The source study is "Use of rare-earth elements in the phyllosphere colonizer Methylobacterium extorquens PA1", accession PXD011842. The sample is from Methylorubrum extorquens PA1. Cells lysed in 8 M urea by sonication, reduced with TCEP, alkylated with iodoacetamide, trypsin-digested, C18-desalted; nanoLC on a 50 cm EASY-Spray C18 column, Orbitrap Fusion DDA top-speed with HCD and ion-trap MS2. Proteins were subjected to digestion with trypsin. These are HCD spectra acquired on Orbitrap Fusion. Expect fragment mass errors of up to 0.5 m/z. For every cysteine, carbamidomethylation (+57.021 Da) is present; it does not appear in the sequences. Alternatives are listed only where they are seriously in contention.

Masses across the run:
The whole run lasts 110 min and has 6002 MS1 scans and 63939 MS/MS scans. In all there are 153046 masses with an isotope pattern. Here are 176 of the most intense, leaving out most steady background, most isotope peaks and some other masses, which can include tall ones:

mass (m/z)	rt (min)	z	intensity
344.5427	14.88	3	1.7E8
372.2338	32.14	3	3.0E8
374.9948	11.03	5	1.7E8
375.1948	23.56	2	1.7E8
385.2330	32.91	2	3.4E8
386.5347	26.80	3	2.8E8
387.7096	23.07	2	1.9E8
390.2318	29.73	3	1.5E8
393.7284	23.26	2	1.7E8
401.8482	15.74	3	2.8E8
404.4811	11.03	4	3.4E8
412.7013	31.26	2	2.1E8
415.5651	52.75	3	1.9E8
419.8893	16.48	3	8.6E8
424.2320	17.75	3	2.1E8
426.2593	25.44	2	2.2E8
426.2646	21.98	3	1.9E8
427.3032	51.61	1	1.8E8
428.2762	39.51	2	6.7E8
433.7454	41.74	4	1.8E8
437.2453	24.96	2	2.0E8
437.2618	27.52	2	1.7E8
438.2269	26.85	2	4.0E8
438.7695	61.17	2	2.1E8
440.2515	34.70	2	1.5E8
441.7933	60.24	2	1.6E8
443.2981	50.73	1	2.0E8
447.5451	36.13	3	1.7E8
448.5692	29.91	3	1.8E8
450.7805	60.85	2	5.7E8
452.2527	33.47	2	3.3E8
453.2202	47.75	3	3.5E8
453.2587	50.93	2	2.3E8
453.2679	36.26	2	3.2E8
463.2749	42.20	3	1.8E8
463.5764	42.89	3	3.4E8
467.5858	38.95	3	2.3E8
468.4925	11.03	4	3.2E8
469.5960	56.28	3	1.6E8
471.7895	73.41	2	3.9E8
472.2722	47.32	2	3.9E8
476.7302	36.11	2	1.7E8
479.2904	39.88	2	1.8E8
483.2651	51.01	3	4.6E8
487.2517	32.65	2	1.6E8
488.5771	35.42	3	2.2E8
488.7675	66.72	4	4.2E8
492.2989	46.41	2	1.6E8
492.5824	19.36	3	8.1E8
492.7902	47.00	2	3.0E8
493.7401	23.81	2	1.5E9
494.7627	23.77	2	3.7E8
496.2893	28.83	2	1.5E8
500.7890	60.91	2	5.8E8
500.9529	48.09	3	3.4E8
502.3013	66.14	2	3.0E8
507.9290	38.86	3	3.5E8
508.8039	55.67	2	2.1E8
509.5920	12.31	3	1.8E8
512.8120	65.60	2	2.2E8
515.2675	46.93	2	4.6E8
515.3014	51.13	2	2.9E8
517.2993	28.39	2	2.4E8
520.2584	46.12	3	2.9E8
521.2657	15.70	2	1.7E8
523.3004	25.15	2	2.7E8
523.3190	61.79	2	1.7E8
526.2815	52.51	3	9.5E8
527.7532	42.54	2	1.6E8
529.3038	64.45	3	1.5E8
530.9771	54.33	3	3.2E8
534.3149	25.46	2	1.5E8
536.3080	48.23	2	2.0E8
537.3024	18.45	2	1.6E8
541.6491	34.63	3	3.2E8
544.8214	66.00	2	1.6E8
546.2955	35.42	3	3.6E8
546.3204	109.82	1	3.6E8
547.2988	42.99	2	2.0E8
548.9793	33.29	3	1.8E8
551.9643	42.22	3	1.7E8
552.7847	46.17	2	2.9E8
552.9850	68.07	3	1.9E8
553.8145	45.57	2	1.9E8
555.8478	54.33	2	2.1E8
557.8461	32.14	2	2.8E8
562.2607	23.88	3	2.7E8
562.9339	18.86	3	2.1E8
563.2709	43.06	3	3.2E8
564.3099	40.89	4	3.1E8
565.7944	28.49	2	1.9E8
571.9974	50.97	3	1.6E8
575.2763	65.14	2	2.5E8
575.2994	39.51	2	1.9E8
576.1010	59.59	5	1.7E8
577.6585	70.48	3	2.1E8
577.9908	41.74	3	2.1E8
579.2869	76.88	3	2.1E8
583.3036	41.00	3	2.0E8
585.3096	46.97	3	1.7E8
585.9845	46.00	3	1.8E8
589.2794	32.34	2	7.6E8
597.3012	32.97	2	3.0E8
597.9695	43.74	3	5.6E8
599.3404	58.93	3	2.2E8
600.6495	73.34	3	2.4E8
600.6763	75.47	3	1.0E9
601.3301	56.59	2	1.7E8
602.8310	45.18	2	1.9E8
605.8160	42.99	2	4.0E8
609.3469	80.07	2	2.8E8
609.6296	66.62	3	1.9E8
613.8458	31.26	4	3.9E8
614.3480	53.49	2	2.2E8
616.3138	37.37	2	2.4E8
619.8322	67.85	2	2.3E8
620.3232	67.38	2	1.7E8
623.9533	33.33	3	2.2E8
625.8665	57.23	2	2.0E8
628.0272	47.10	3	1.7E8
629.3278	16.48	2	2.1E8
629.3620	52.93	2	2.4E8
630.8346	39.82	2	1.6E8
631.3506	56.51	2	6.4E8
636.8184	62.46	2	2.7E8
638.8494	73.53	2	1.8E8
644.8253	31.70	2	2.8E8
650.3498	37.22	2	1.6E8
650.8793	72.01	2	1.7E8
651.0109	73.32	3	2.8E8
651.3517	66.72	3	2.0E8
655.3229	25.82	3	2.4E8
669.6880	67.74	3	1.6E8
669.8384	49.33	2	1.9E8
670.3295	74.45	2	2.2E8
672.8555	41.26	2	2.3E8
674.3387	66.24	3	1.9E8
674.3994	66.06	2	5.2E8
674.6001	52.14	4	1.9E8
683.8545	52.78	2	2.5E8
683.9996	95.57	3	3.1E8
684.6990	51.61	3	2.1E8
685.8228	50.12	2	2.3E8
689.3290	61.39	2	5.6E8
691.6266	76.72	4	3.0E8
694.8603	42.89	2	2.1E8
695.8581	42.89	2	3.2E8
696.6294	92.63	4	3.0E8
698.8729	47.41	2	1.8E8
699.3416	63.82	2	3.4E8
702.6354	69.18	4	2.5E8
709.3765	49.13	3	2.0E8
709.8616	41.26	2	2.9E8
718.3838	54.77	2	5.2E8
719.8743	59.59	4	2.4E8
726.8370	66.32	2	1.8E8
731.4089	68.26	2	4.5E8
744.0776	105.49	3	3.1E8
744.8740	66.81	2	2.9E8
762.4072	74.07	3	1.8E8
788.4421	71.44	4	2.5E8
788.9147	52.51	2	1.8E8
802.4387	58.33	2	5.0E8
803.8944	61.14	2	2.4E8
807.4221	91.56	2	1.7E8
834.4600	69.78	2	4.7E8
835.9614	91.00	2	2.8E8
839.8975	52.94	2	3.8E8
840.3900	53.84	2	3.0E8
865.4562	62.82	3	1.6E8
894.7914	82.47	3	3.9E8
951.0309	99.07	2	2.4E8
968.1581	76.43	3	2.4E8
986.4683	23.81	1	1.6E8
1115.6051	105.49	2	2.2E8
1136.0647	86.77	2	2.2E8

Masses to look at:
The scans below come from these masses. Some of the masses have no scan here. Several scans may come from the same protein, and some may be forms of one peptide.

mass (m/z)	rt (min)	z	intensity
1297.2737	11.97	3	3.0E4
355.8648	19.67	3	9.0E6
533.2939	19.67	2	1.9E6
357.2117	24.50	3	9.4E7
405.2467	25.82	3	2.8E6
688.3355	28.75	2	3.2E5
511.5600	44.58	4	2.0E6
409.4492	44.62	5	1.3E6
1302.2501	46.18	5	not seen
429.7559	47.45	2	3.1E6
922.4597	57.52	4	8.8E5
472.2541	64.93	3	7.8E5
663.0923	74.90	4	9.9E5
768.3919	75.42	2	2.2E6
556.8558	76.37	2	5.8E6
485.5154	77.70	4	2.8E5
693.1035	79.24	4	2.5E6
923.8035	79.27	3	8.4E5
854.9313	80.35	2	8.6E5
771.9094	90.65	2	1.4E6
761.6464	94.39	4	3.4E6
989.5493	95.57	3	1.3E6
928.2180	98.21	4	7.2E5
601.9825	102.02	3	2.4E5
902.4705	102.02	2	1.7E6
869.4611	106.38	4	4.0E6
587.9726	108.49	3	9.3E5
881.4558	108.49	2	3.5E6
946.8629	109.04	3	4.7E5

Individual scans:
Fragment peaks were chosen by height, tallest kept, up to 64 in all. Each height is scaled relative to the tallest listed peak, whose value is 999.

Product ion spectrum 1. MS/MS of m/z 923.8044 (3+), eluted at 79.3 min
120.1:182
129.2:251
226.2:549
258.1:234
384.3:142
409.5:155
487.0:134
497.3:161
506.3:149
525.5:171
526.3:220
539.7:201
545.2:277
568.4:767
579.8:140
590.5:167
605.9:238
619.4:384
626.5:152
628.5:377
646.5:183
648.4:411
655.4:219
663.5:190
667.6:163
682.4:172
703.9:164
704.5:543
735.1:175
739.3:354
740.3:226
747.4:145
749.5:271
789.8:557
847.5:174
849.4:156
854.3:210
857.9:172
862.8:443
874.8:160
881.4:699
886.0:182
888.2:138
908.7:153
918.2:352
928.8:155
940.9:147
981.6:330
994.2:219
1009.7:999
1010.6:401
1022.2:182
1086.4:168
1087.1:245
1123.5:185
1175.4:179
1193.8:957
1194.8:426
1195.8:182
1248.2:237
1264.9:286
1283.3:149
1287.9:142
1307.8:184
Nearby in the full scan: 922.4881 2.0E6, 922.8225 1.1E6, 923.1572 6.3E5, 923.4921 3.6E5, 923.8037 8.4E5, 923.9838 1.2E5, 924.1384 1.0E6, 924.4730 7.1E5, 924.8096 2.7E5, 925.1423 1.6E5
Proposed peptide: GVAERDFSFPKGDVAPTVLMFTQEK
Confidence: fairly high
Protein: Probable branched-chain-amino-acid aminotransferase (BK022_22125, A0A1S1P1T1, Methylorubrum extorquens)
Labelled peaks:
F immonium	120.1
a2 or y1-H2O	129.2
b6	628.5
b12^2	646.5
b13^2	703.9
b22^3	789.8
y16^2	881.4
b17^2	888.2
parent-H2O^3	918.2
b18-H2O^2	928.8
b19^2	994.2
b9	1009.7
b9 isotope	1010.6
y10	1193.8
y10 isotope	1194.8
y11	1264.9

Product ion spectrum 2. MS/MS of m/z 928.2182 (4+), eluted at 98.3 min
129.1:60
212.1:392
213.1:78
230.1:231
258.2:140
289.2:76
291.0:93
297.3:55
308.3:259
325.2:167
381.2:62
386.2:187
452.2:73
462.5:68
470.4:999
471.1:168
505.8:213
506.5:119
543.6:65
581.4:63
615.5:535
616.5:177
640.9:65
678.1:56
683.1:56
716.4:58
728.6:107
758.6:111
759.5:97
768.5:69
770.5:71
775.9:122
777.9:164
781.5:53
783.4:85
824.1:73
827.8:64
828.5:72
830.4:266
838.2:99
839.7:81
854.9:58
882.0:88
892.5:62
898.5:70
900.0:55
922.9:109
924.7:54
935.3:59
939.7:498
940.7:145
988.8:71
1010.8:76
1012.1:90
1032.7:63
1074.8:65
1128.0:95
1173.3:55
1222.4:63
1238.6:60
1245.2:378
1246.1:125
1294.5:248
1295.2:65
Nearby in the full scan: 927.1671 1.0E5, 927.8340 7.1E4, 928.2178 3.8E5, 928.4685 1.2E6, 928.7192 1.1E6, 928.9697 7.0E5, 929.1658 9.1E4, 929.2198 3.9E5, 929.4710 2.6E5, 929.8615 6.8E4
Proposed peptide: ALLTATPTADEAAGTAVTSAADCDAIQALLHETQRR
Confidence: very low
Protein: Uncharacterized protein (TK0001_2665, A0A2N9APG9, Methylorubrum extorquens), if the peptide is right
Labelled peaks:
y3^2	230.1
b4-H2O	381.2
b5	470.4
y11^2	683.1
b16^2	728.6
y13^2	775.9
b17^2	777.9
b18^2	828.5
b20-H2O^2	898.5
y7	939.7
y7 isotope	940.7
y20^2	1128.0
b27^2	1294.5

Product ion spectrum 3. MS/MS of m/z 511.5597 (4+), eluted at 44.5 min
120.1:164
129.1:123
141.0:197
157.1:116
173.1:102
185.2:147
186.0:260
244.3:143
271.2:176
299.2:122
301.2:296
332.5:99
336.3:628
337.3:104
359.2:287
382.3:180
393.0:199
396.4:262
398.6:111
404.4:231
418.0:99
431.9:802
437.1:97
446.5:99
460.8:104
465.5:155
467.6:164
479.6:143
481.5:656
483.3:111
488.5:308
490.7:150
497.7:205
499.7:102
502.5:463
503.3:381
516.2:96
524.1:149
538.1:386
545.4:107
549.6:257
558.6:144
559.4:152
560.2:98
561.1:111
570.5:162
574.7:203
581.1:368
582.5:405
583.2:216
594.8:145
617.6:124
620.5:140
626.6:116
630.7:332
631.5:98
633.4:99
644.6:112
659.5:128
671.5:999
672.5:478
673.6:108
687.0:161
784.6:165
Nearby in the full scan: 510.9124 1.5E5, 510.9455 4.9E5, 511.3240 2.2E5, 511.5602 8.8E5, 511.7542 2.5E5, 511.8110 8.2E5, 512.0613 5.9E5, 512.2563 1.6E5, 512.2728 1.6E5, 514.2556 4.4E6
Proposed peptide: GGALVTRPLSHAVLPGITRK
Confidence: high
Protein: Probable branched-chain-amino-acid aminotransferase (BK022_22125, A0A1S1P1T1, Methylorubrum extorquens)
Labelled peaks:
b4	299.2
y6^2	336.3
y3	404.4
b6-H2O	481.5
b11^2	545.4
y5	574.7
b12^2	581.1
y16^3	582.5
b13^2	630.7
y6	671.5
y6 isotope	672.5
b14^2	687.0
y7	784.6

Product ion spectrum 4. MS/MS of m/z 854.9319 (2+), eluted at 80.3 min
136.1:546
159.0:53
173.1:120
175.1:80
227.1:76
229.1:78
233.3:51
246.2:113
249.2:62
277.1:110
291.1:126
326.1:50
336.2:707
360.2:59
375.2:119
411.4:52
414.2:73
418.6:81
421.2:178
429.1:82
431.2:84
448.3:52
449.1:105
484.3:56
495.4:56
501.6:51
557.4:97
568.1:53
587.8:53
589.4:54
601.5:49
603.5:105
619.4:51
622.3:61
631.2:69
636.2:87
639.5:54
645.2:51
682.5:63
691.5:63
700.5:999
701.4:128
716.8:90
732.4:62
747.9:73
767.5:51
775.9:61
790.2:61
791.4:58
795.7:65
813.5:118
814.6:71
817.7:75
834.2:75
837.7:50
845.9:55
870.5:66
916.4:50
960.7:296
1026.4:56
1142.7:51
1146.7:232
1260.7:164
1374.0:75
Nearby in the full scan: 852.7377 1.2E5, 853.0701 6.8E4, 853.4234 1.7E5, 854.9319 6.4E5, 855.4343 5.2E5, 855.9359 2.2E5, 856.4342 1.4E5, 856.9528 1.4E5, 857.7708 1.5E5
Proposed peptide: TAYLNGEFLPLDEAR
Confidence: high
Protein: Probable branched-chain-amino-acid aminotransferase (BK022_22125, A0A1S1P1T1, Methylorubrum extorquens)
Labelled peaks:
Y immonium	136.1
b2	173.1
y1	175.1
y2-NH3	229.1
y2	246.2
b3	336.2
y3	375.2
a4	421.2
b4-H2O	431.2
b4	449.1
y5	603.5
y6-H2O	682.5
y6	700.5
y6 isotope	701.4
b7-NH3	732.4
y7	813.5
y7 isotope	814.6
y8	960.7
y10	1146.7
y11	1260.7

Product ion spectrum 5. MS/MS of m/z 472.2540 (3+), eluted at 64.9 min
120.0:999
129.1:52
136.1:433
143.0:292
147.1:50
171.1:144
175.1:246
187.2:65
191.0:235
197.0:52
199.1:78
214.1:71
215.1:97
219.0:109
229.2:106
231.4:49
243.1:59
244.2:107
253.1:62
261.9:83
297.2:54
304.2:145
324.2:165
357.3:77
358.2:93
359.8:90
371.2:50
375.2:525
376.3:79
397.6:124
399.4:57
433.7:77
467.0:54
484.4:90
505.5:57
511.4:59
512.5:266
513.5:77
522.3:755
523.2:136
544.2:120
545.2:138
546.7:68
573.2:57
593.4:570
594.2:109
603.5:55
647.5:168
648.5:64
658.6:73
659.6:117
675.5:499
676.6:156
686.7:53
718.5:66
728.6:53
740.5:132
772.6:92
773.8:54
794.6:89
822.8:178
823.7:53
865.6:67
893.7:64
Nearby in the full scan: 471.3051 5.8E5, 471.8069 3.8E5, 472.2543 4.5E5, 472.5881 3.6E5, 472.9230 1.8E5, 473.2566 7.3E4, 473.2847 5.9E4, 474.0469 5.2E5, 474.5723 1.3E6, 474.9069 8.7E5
Proposed peptide: LRELYFAFAER
Confidence: high
Protein: Probable branched-chain-amino-acid aminotransferase (BK022_22125, A0A1S1P1T1, Methylorubrum extorquens)
Labelled peaks:
F immonium	120.0
Y immonium	136.1
y1	175.1
y4^2	261.9
y5^2	297.2
y2	304.2
y3-H2O	357.3
y3-NH3	358.2
y3	375.2
y3 isotope	376.3
b3	399.4
a4	484.4
b4	512.5
b4 isotope	513.5
y4	522.3
y4 isotope	523.2
y5	593.4
y5 isotope	594.2
b5	675.5
b5 isotope	676.6
y6	740.5
b7	893.7

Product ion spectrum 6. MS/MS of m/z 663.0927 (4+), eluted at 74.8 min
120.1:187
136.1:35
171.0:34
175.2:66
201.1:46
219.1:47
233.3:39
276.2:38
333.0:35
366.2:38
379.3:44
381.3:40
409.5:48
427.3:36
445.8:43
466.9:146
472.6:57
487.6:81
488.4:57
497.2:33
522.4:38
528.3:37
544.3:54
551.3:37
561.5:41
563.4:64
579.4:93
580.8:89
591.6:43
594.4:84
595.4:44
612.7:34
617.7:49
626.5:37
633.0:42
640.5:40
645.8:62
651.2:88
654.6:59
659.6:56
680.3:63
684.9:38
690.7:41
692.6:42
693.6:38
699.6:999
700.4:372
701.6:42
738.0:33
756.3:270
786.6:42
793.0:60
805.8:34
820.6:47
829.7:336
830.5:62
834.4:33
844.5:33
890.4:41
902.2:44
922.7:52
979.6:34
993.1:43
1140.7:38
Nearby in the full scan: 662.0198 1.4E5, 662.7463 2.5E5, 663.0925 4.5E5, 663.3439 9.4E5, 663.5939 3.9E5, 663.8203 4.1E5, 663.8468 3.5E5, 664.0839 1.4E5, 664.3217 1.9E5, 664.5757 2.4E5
Proposed peptide: SRTAYLNGEFLPLDEARVPVMDR
Confidence: high
Protein: Probable branched-chain-amino-acid aminotransferase (BK022_22125, A0A1S1P1T1, Methylorubrum extorquens)
Labelled peaks:
F immonium	120.1
Y immonium	136.1
y1	175.2
y12^3	466.9
b5	579.4
y10^2	594.4
y11^2	651.2
b6	692.6
y12^2	699.6
y13^2	756.3
y14^2	829.7
y16^2	922.7
y17^2	979.6

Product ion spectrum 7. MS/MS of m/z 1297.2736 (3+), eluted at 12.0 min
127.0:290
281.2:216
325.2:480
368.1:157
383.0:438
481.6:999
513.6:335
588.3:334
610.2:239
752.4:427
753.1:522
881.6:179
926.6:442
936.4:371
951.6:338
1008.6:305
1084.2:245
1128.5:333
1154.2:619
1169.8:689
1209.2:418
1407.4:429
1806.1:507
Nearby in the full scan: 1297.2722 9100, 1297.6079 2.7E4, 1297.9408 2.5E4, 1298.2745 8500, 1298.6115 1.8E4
Proposed peptide: unassigned

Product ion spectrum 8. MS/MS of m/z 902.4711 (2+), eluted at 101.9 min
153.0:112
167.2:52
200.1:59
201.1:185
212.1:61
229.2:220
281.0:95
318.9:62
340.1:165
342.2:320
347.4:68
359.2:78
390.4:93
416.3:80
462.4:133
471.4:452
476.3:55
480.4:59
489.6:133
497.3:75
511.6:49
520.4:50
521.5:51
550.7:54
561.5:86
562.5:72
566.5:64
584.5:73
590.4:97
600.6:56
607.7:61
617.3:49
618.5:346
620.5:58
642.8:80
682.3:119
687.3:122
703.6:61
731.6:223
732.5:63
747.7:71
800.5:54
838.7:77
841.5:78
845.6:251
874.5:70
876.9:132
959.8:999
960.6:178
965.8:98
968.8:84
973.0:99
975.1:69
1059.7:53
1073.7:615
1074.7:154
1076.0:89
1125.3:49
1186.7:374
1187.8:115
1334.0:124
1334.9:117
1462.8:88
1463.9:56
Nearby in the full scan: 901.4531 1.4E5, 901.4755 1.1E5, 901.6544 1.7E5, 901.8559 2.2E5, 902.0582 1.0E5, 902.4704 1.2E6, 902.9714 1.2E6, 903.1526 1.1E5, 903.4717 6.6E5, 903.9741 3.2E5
Proposed peptide: PMLEFLNPDSVVSSLR
Confidence: high
Protein: PTS IIA-like nitrogen regulatory protein PtsN (ptsN, A0A1P8QU14, Methylorubrum extorquens)
Labelled peaks:
a2	201.1
b2	229.2
b3	342.2
y4	462.4
b4	471.4
y9^2	480.4
y5	561.5
a5	590.4
b5-H2O	600.6
b5	618.5
a6	703.6
b6	731.6
b6 isotope	732.5
y7	747.7
b7	845.6
y9	959.8
y9 isotope	960.6
y10	1073.7
y10 isotope	1074.7
y11	1186.7
y11 isotope	1187.8
y12	1334.0
y12 isotope	1334.9
y13	1462.8
y13 isotope	1463.9

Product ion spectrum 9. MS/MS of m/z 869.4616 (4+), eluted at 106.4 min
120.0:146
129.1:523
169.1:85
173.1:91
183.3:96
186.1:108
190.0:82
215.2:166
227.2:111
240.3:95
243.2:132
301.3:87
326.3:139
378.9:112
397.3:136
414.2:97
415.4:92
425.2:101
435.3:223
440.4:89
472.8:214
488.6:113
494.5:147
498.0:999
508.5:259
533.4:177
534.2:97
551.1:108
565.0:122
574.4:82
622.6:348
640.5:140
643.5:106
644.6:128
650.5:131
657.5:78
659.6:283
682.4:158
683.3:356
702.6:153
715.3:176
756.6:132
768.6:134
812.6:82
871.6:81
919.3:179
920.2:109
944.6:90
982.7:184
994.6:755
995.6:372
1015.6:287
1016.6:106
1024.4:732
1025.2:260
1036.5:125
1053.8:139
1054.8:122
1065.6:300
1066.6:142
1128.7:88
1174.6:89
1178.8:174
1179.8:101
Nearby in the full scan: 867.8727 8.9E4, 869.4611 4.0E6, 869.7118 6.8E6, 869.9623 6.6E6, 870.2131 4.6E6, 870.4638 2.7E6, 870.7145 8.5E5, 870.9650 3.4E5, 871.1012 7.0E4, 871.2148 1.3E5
Proposed peptide: LEKPVDFDALDGQPIDVAFLLLAPEGAGADHLK
Confidence: high
Protein: PTS IIA-like nitrogen regulatory protein PtsN (ptsN, A0A1P8QU14, Methylorubrum extorquens)
Labelled peaks:
y1-H2O	129.1
a2	215.2
b2	243.2
y3	397.3
b8^2	472.8
y10^2	498.0
b9^2	508.5
y11^2	533.4
b10^2	565.0
b11^2	622.6
y6	640.5
b6	682.4
y20^3	683.3
b13^2	715.3
y8	768.6
y18^2	919.3
b8	944.6
y10	994.6
y10 isotope	995.6
b9	1015.6
b9 isotope	1016.6
y20^2	1024.4
b19^2	1036.5
y11	1065.6
y11 isotope	1066.6
b10	1128.7
y23^2	1174.6
y12	1178.8
y12 isotope	1179.8

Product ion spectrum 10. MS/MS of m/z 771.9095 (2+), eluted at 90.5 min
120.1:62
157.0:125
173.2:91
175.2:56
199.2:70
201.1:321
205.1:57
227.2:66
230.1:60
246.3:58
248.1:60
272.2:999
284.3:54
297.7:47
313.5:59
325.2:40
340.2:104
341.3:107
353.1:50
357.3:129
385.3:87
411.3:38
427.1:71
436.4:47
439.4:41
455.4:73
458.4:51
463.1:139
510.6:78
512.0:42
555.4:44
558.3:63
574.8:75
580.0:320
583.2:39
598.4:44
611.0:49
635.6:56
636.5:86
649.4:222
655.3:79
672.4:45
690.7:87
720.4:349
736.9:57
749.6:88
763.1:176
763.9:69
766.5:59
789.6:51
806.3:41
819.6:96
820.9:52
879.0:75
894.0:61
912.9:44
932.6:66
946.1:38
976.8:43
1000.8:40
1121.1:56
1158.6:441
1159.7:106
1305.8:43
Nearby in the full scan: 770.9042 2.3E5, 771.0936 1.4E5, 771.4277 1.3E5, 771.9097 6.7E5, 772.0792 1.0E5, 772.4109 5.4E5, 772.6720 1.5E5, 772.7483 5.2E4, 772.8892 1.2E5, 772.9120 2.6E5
Proposed peptide: SLALPELVAWCGAR
Confidence: high
Protein: ATP-dependent dethiobiotin synthetase BioD (bioD, A0A2N9AS88, Methylorubrum extorquens)
Labelled peaks:
a2	173.2
y1	175.2
b2	201.1
y2	246.3
b3	272.2
a4	357.3
b4	385.3
y4	463.1
y10^2	580.0
y11^2	636.5
y5	649.4
y6	720.4
parent-H2O^2	763.1
y7	819.6
y8	932.6
y10	1158.6
y10 isotope	1159.7

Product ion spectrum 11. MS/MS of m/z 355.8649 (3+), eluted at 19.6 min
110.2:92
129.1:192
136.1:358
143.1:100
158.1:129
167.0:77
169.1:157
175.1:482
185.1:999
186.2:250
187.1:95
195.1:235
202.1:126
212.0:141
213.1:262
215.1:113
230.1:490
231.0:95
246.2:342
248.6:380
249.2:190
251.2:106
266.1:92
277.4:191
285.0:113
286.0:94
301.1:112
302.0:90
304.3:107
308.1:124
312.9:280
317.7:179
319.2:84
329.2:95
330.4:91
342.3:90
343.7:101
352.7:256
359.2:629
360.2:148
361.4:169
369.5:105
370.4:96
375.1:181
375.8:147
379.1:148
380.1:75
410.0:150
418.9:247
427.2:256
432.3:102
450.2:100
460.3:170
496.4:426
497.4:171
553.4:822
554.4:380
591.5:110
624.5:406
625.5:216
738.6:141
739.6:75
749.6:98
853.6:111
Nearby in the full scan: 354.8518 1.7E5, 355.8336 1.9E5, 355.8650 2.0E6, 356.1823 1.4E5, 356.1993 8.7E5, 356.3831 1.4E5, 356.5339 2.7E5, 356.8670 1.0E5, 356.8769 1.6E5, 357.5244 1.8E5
Proposed peptide: LVDNAGHLAR
Confidence: high
Protein: Probable branched-chain-amino-acid aminotransferase (BK022_22125, A0A1S1P1T1, Methylorubrum extorquens)
Labelled peaks:
H immonium	110.2
y1-NH3	158.1
y1	175.1
a2	185.1
b2-H2O	195.1
b2	213.1
y2	246.2
y4^2 or b5-H2O^2	248.6
y5^2	277.4
y6^2	312.9
y3	359.2
y3 isotope	360.2
y8^2	427.2
y4	496.4
y4 isotope	497.4
y5	553.4
y5 isotope	554.4
y6	624.5
y6 isotope	625.5
y7	738.6
y7 isotope	739.6
y8	853.6

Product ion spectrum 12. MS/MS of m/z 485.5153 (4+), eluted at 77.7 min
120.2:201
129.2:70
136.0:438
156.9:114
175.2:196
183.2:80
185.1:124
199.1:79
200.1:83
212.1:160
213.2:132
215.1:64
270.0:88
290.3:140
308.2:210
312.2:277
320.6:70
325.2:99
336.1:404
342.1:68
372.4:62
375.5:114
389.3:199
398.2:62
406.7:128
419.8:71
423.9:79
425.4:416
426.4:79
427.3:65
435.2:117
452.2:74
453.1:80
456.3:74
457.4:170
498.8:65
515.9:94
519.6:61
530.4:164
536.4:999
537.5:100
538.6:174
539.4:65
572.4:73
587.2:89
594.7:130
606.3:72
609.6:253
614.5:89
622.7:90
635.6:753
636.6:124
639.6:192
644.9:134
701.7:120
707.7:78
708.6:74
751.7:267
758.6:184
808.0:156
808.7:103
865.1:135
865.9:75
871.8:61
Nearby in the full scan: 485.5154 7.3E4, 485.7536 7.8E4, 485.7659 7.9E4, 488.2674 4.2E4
Proposed peptide: LPNLSERDVFETLLHR
Confidence: high
Protein: PTS IIA-like nitrogen regulatory protein PtsN (ptsN, A0A1P8QU14, Methylorubrum extorquens)
Labelled peaks:
F immonium	120.2
y1	175.2
a2	183.2
y4^2	270.0
y2	312.2
b3	325.2
y3	425.4
y3 isotope	426.4
y8-H2O^2	498.8
y5	639.6
b12^2	701.7
y12^2	751.7
y13^2	808.0
y14^2	865.1

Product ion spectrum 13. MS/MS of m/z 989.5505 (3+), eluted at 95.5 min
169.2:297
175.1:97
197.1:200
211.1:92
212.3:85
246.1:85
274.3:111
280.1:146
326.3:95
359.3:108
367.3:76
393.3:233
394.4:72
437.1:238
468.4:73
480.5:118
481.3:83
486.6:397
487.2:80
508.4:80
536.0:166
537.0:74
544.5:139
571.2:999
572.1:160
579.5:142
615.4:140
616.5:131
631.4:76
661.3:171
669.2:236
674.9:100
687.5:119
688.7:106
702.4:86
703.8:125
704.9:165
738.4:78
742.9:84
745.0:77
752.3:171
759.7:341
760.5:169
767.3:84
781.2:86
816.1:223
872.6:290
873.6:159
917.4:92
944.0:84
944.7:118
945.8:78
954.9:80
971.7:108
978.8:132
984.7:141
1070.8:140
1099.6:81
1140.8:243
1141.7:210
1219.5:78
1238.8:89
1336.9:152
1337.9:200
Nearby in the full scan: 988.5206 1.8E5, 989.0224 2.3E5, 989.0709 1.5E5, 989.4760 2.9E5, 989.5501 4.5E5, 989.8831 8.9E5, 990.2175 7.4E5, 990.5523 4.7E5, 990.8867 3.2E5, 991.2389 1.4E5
Proposed peptide: AHAIPLVGIVVSESEGAPVPVETVAGQIAR
Confidence: high
Protein: ATP-dependent dethiobiotin synthetase BioD (bioD, A0A2N9AS88, Methylorubrum extorquens)
Labelled peaks:
y1	175.1
b4^2	197.1
y2	246.1
b3	280.1
y3	359.3
b4	393.3
b4 isotope	394.4
b9^2	437.1
b10^2	486.6
y4	487.2
b11^2	536.0
y5	544.5
y11^2	571.2
b12^2	579.5
y6	615.4
y13^2	669.2
b14^2	687.5
b7	702.4
b15-H2O^2	742.9
b15^2	752.3
b8	759.7
b8 isotope	760.5
b17^2	816.1
b9	872.6
b9 isotope	873.6
y9	944.7
y9 isotope	945.8
b10	971.7
b11	1070.8
y11	1140.8
y11 isotope	1141.7
y13	1336.9

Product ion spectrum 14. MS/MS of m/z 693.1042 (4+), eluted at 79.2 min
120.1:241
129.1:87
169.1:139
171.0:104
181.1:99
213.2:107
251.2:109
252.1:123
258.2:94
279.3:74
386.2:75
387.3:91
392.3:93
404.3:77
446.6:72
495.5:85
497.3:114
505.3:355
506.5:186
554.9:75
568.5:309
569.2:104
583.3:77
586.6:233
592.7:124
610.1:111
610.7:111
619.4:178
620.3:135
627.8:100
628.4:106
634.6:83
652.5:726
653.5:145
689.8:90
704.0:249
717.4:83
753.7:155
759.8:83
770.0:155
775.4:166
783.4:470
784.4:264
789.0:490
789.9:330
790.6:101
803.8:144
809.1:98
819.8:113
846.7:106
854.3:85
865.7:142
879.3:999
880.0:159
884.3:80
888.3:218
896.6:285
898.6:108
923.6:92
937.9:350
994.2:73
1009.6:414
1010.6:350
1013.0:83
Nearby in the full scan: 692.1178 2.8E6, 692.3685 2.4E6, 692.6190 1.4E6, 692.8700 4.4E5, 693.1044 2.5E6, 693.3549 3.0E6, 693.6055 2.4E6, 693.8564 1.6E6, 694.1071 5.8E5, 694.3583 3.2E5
The same neutral mass as scan 1, at another charge and at about the same time. Shared peaks include scan 1's b6, b9, b13^2, b17^2 and b19^2.
Proposed peptide: GVAERDFSFPKGDVAPTVLMFTQEK
Confidence: high
Protein: Probable branched-chain-amino-acid aminotransferase (BK022_22125, A0A1S1P1T1, Methylorubrum extorquens)
Labelled peaks:
F immonium	120.1
a2 or y1-H2O	129.1
y3-H2O	386.2
y3-NH3	387.3
y6^2	392.3
y3	404.3
y4	505.3
b17^3	592.7
b6	628.4
y5	652.5
y5 isotope	653.5
b13^2	704.0
b14^2	753.7
b7	775.4
y6	783.4
y6 isotope	784.4
b15^2	789.0
b17-H2O^2	879.3
b17^2	888.3
y7	896.6
b18^2	937.9
b19^2	994.2
b9	1009.6

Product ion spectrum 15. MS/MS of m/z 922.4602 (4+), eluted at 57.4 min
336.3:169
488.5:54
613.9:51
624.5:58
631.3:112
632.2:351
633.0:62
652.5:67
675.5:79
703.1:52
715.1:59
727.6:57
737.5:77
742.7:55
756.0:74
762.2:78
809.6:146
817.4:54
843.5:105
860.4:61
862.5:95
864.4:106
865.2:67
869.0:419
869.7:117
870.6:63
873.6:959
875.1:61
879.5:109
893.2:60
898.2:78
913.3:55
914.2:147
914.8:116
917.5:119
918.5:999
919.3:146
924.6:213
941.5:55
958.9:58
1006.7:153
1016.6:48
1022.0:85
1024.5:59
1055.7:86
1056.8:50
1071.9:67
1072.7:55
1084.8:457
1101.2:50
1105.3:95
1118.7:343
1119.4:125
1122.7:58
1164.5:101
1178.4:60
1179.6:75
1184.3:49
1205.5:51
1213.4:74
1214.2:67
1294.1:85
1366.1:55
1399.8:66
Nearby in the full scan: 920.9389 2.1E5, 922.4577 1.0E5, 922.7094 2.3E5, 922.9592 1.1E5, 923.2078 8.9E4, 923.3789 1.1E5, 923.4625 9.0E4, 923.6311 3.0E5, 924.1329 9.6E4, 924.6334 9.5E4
Proposed peptide: no reliable match

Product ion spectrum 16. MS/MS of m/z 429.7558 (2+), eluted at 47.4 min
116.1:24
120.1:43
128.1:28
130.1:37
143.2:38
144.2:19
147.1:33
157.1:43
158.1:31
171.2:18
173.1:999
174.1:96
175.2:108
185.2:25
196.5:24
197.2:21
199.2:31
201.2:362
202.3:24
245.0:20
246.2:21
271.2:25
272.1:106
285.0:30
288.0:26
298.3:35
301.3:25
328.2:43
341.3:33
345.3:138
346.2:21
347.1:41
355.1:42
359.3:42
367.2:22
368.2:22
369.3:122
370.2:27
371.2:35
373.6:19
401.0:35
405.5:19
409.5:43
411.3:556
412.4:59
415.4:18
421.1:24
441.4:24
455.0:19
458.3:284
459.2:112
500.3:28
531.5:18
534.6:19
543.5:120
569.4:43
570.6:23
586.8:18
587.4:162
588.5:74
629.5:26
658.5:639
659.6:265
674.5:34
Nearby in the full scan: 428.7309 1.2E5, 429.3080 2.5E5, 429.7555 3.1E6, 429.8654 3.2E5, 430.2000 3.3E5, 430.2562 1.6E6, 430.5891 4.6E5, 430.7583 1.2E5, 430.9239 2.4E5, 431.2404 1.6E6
Proposed peptide: SLAEIGIR
Confidence: high
Protein: Probable branched-chain-amino-acid aminotransferase (BK022_22125, A0A1S1P1T1, Methylorubrum extorquens)
Labelled peaks:
y1-H2O	157.1
a2	173.1
y1	175.2
b2	201.2
b3	272.1
y3-NH3	328.2
y3	345.3
y4-NH3	441.4
y4	458.3
y4 isotope	459.2
y5-H2O	569.4
y5	587.4
y5 isotope	588.5
y6	658.5
y6 isotope	659.6

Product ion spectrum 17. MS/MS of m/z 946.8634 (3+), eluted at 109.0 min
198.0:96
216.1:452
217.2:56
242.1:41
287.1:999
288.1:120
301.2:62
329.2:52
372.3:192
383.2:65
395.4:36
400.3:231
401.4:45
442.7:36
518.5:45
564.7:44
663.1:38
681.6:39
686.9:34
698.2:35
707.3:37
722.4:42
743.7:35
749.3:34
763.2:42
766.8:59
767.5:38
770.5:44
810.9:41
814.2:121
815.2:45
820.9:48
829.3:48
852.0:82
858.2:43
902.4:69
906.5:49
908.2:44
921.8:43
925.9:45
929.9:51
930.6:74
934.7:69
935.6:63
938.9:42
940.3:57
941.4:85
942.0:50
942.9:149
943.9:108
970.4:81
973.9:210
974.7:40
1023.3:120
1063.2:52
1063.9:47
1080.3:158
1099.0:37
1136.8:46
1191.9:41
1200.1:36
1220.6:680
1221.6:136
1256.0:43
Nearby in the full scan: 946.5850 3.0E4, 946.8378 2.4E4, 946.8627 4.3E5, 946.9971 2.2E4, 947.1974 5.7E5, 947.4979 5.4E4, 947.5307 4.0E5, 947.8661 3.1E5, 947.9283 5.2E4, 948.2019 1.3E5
Proposed peptide: SQAIPALLVSGSYLGAISHALTAVETLR
Confidence: fairly high
Protein: ATP-dependent dethiobiotin synthetase BioD (bioD, A0A2N9AS88, Methylorubrum extorquens)
Labelled peaks:
b2-H2O	198.0
b2	216.1
b3	287.1
y3-NH3 or a4	372.3
b4-NH3	383.2
b4	400.3
b4 isotope	401.4
y24^3	814.2
y25^3	852.0
y16^2	858.2
y19^2	973.9
y20^2	1023.3
y24^2	1220.6

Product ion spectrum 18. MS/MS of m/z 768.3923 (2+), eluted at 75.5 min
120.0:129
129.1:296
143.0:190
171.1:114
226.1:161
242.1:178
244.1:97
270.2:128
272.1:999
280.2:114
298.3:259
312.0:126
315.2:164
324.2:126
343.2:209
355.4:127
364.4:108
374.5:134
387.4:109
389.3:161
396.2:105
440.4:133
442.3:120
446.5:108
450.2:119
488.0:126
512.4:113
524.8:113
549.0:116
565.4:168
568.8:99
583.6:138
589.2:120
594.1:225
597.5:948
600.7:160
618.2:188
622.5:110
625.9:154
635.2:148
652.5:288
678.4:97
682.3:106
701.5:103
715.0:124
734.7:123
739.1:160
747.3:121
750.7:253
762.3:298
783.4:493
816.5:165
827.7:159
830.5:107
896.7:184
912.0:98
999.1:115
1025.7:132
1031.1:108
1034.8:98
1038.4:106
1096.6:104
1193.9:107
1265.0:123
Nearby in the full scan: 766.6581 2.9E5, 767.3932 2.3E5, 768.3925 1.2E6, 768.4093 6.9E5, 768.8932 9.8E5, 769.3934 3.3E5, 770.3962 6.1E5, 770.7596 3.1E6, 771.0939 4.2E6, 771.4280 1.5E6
Relative to scan 14, the neutral mass is about 1233.62 Da lighter. The peaks in common include that scan's y5, y6 and y7.
Proposed peptide: GDVAPTVLMFTQEK
Confidence: high
Protein: Probable branched-chain-amino-acid aminotransferase (BK022_22125, A0A1S1P1T1, Methylorubrum extorquens)
Labelled peaks:
F immonium	120.0
y1-H2O	129.1
a3	244.1
b3	272.1
a4	315.2
b4	343.2
b5	440.4
y9^2	549.0
y10^2	597.5
b7-H2O	622.5
y5	652.5
y6	783.4
y7	896.7
y9	1096.6

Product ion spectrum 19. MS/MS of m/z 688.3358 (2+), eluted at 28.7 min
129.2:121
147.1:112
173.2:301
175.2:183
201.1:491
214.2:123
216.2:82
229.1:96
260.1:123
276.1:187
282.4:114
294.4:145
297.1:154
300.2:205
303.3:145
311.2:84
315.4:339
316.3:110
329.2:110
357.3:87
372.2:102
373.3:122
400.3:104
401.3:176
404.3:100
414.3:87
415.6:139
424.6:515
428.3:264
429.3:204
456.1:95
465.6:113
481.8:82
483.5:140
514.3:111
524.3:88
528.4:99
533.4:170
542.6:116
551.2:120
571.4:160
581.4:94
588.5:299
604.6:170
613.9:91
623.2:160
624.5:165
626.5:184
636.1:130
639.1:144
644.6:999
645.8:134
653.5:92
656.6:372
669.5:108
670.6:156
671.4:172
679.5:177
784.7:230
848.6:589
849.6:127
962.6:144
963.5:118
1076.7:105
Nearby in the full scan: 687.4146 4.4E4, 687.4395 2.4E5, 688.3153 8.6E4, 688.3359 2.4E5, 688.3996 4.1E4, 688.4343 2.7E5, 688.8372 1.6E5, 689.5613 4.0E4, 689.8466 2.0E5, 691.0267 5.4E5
Proposed peptide: SIVNNPM(ox)AETGAR
Confidence: high
Protein: Probable branched-chain-amino-acid aminotransferase (BK022_22125, A0A1S1P1T1, Methylorubrum extorquens)
Labelled peaks:
a2	173.2
y1	175.2
b2	201.1
y2-NH3	229.1
b3	300.2
y3	303.3
y4	404.3
b4	414.3
y8^2	424.6
y9^2	481.8
b5	528.4
y5	533.4
y11^2	588.5
parent-H2O^2	679.5
y8	848.6
y8 isotope	849.6
y9	962.6
y10	1076.7

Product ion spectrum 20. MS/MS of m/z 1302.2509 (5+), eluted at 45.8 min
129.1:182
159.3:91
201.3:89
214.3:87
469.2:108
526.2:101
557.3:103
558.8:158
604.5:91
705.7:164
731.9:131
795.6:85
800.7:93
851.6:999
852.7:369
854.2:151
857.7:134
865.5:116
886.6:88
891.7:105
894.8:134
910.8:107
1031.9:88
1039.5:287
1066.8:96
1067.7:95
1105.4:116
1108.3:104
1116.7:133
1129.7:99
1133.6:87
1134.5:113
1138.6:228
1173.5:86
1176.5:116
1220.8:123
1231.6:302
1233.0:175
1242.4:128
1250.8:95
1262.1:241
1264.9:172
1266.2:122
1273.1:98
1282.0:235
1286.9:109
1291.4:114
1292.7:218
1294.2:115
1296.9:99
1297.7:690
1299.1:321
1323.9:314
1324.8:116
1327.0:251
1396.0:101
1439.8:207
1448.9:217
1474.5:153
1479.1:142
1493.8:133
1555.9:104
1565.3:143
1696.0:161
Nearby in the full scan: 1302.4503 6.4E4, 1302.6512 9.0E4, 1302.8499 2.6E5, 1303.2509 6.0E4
Proposed peptide: none found

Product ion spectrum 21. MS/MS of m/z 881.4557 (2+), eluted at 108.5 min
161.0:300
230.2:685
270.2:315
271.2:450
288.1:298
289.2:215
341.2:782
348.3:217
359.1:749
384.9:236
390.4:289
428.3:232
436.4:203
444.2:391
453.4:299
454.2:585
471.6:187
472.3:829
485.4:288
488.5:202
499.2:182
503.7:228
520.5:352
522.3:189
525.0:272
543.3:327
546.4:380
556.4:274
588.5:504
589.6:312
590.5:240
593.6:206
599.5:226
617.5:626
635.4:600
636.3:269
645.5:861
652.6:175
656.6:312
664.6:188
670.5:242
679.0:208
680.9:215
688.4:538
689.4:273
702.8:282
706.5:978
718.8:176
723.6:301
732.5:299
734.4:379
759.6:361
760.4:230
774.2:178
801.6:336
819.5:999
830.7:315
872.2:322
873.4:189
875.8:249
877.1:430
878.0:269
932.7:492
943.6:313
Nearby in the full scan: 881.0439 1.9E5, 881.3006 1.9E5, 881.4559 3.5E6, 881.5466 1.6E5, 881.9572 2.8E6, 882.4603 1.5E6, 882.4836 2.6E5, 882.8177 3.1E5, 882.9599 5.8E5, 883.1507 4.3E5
Proposed peptide: DATALYALLANGPTTQAA
Confidence: high
Protein: PTS IIA-like nitrogen regulatory protein PtsN (ptsN, A0A1P8QU14, Methylorubrum extorquens)
Labelled peaks:
y2	161.0
b3-H2O	270.2
b3	288.1
b4	359.1
y4	390.4
b5	472.3
y6	588.5
b6-H2O	617.5
b6	635.4
b6 isotope	636.3
y7	645.5
b7-H2O	688.4
b7-H2O isotope	689.4
b7	706.5
y8	759.6
y8 isotope	760.4
b8-H2O	801.6
b8	819.5
y9	830.7
b9	932.7
y10	943.6

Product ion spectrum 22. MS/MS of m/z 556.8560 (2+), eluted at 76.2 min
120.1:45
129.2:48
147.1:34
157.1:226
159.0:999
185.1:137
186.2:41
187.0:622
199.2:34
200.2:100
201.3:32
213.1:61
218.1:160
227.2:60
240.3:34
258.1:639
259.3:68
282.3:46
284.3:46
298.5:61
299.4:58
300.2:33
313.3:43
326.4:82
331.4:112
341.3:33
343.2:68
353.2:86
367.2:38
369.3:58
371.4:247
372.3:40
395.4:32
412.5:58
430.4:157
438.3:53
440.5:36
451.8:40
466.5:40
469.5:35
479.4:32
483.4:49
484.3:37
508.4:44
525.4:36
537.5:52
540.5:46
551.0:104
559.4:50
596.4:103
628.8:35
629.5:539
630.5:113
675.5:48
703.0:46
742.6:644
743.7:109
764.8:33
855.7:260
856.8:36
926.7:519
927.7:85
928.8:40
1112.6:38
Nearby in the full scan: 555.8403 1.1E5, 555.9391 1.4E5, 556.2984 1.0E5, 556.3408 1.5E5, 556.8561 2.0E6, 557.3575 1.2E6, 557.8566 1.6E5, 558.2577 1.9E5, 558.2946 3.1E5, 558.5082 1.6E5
Proposed peptide: SVALLAQVLAK
Confidence: high
Protein: Probable branched-chain-amino-acid aminotransferase (BK022_22125, A0A1S1P1T1, Methylorubrum extorquens)
Labelled peaks:
y1-H2O	129.2
y1	147.1
b2	187.0
y2-H2O	200.2
y2	218.1
b3-H2O	240.3
b3	258.1
y3-H2O	313.3
y3	331.4
b4	371.4
b4 isotope	372.3
y4	430.4
b5-H2O	466.5
b6-H2O	537.5
y5-H2O	540.5
y6	629.5
y6 isotope	630.5
y7	742.6
y7 isotope	743.7
y8	855.7
y8 isotope	856.8
y9	926.7
y9 isotope	927.7

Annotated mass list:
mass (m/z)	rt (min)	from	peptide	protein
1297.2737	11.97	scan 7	unassigned	-
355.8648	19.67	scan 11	LVDNAGHLAR	Probable branched-chain-amino-acid aminotransferase (A0A1S1P1T1)
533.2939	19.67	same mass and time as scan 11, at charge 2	LVDNAGHLAR	Probable branched-chain-amino-acid aminotransferase (A0A1S1P1T1)
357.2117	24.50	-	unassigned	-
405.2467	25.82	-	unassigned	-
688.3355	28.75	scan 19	SIVNNPM(ox)AETGAR	Probable branched-chain-amino-acid aminotransferase (A0A1S1P1T1)
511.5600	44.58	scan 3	GGALVTRPLSHAVLPGITRK	Probable branched-chain-amino-acid aminotransferase (A0A1S1P1T1)
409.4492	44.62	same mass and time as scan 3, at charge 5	GGALVTRPLSHAVLPGITRK	Probable branched-chain-amino-acid aminotransferase (A0A1S1P1T1)
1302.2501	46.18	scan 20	unassigned	-
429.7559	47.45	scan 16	SLAEIGIR	Probable branched-chain-amino-acid aminotransferase (A0A1S1P1T1)
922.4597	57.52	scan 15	unassigned	-
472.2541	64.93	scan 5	LRELYFAFAER	Probable branched-chain-amino-acid aminotransferase (A0A1S1P1T1)
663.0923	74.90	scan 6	SRTAYLNGEFLPLDEARVPVMDR	Probable branched-chain-amino-acid aminotransferase (A0A1S1P1T1)
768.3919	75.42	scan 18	GDVAPTVLMFTQEK	Probable branched-chain-amino-acid aminotransferase (A0A1S1P1T1)
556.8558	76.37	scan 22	SVALLAQVLAK	Probable branched-chain-amino-acid aminotransferase (A0A1S1P1T1)
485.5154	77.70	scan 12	LPNLSERDVFETLLHR	ptsN
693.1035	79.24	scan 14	GVAERDFSFPKGDVAPTVLMFTQEK	Probable branched-chain-amino-acid aminotransferase (A0A1S1P1T1)
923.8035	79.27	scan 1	GVAERDFSFPKGDVAPTVLMFTQEK	Probable branched-chain-amino-acid aminotransferase (A0A1S1P1T1)
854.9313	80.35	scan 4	TAYLNGEFLPLDEAR	Probable branched-chain-amino-acid aminotransferase (A0A1S1P1T1)
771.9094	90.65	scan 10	SLALPELVAWCGAR	bioD
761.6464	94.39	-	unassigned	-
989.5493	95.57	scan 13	AHAIPLVGIVVSESEGAPVPVETVAGQIAR	bioD
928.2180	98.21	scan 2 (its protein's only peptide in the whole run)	ALLTATPTADEAAGTAVTSAADCDAIQALLHETQRR (only a guess)	Uncharacterized protein (A0A2N9APG9), if the peptide is right (rests on one peptide)
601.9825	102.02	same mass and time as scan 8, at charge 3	PMLEFLNPDSVVSSLR	ptsN
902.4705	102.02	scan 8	PMLEFLNPDSVVSSLR	ptsN
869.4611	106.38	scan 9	LEKPVDFDALDGQPIDVAFLLLAPEGAGADHLK	ptsN
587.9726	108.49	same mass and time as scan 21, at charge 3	DATALYALLANGPTTQAA	ptsN
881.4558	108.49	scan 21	DATALYALLANGPTTQAA	ptsN
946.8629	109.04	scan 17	SQAIPALLVSGSYLGAISHALTAVETLR	bioD

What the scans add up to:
- Scans 1, 3, 4, 5, 6, 11, 14, 16, 18, 19 and 22: 10 peptides of Probable branched-chain-amino-acid aminotransferase (BK022_22125, A0A1S1P1T1, Methylorubrum extorquens). These scans cover residues 2-24, 43-52, 56-63, 96-133, 149-159, 192-211 and 272-282 of its 285 residues.
- Scans 8, 9, 12 and 21: 4 peptides of PTS IIA-like nitrogen regulatory protein PtsN (ptsN, A0A1P8QU14, Methylorubrum extorquens). These scans cover residues 2-17, 36-51, 83-115 and 138-155 of its 155 residues.
- Scans 10, 13 and 17: 3 peptides of ATP-dependent dethiobiotin synthetase BioD (bioD, A0A2N9AS88, Methylorubrum extorquens). These scans cover residues 98-111 and 145-202 of its 225 residues.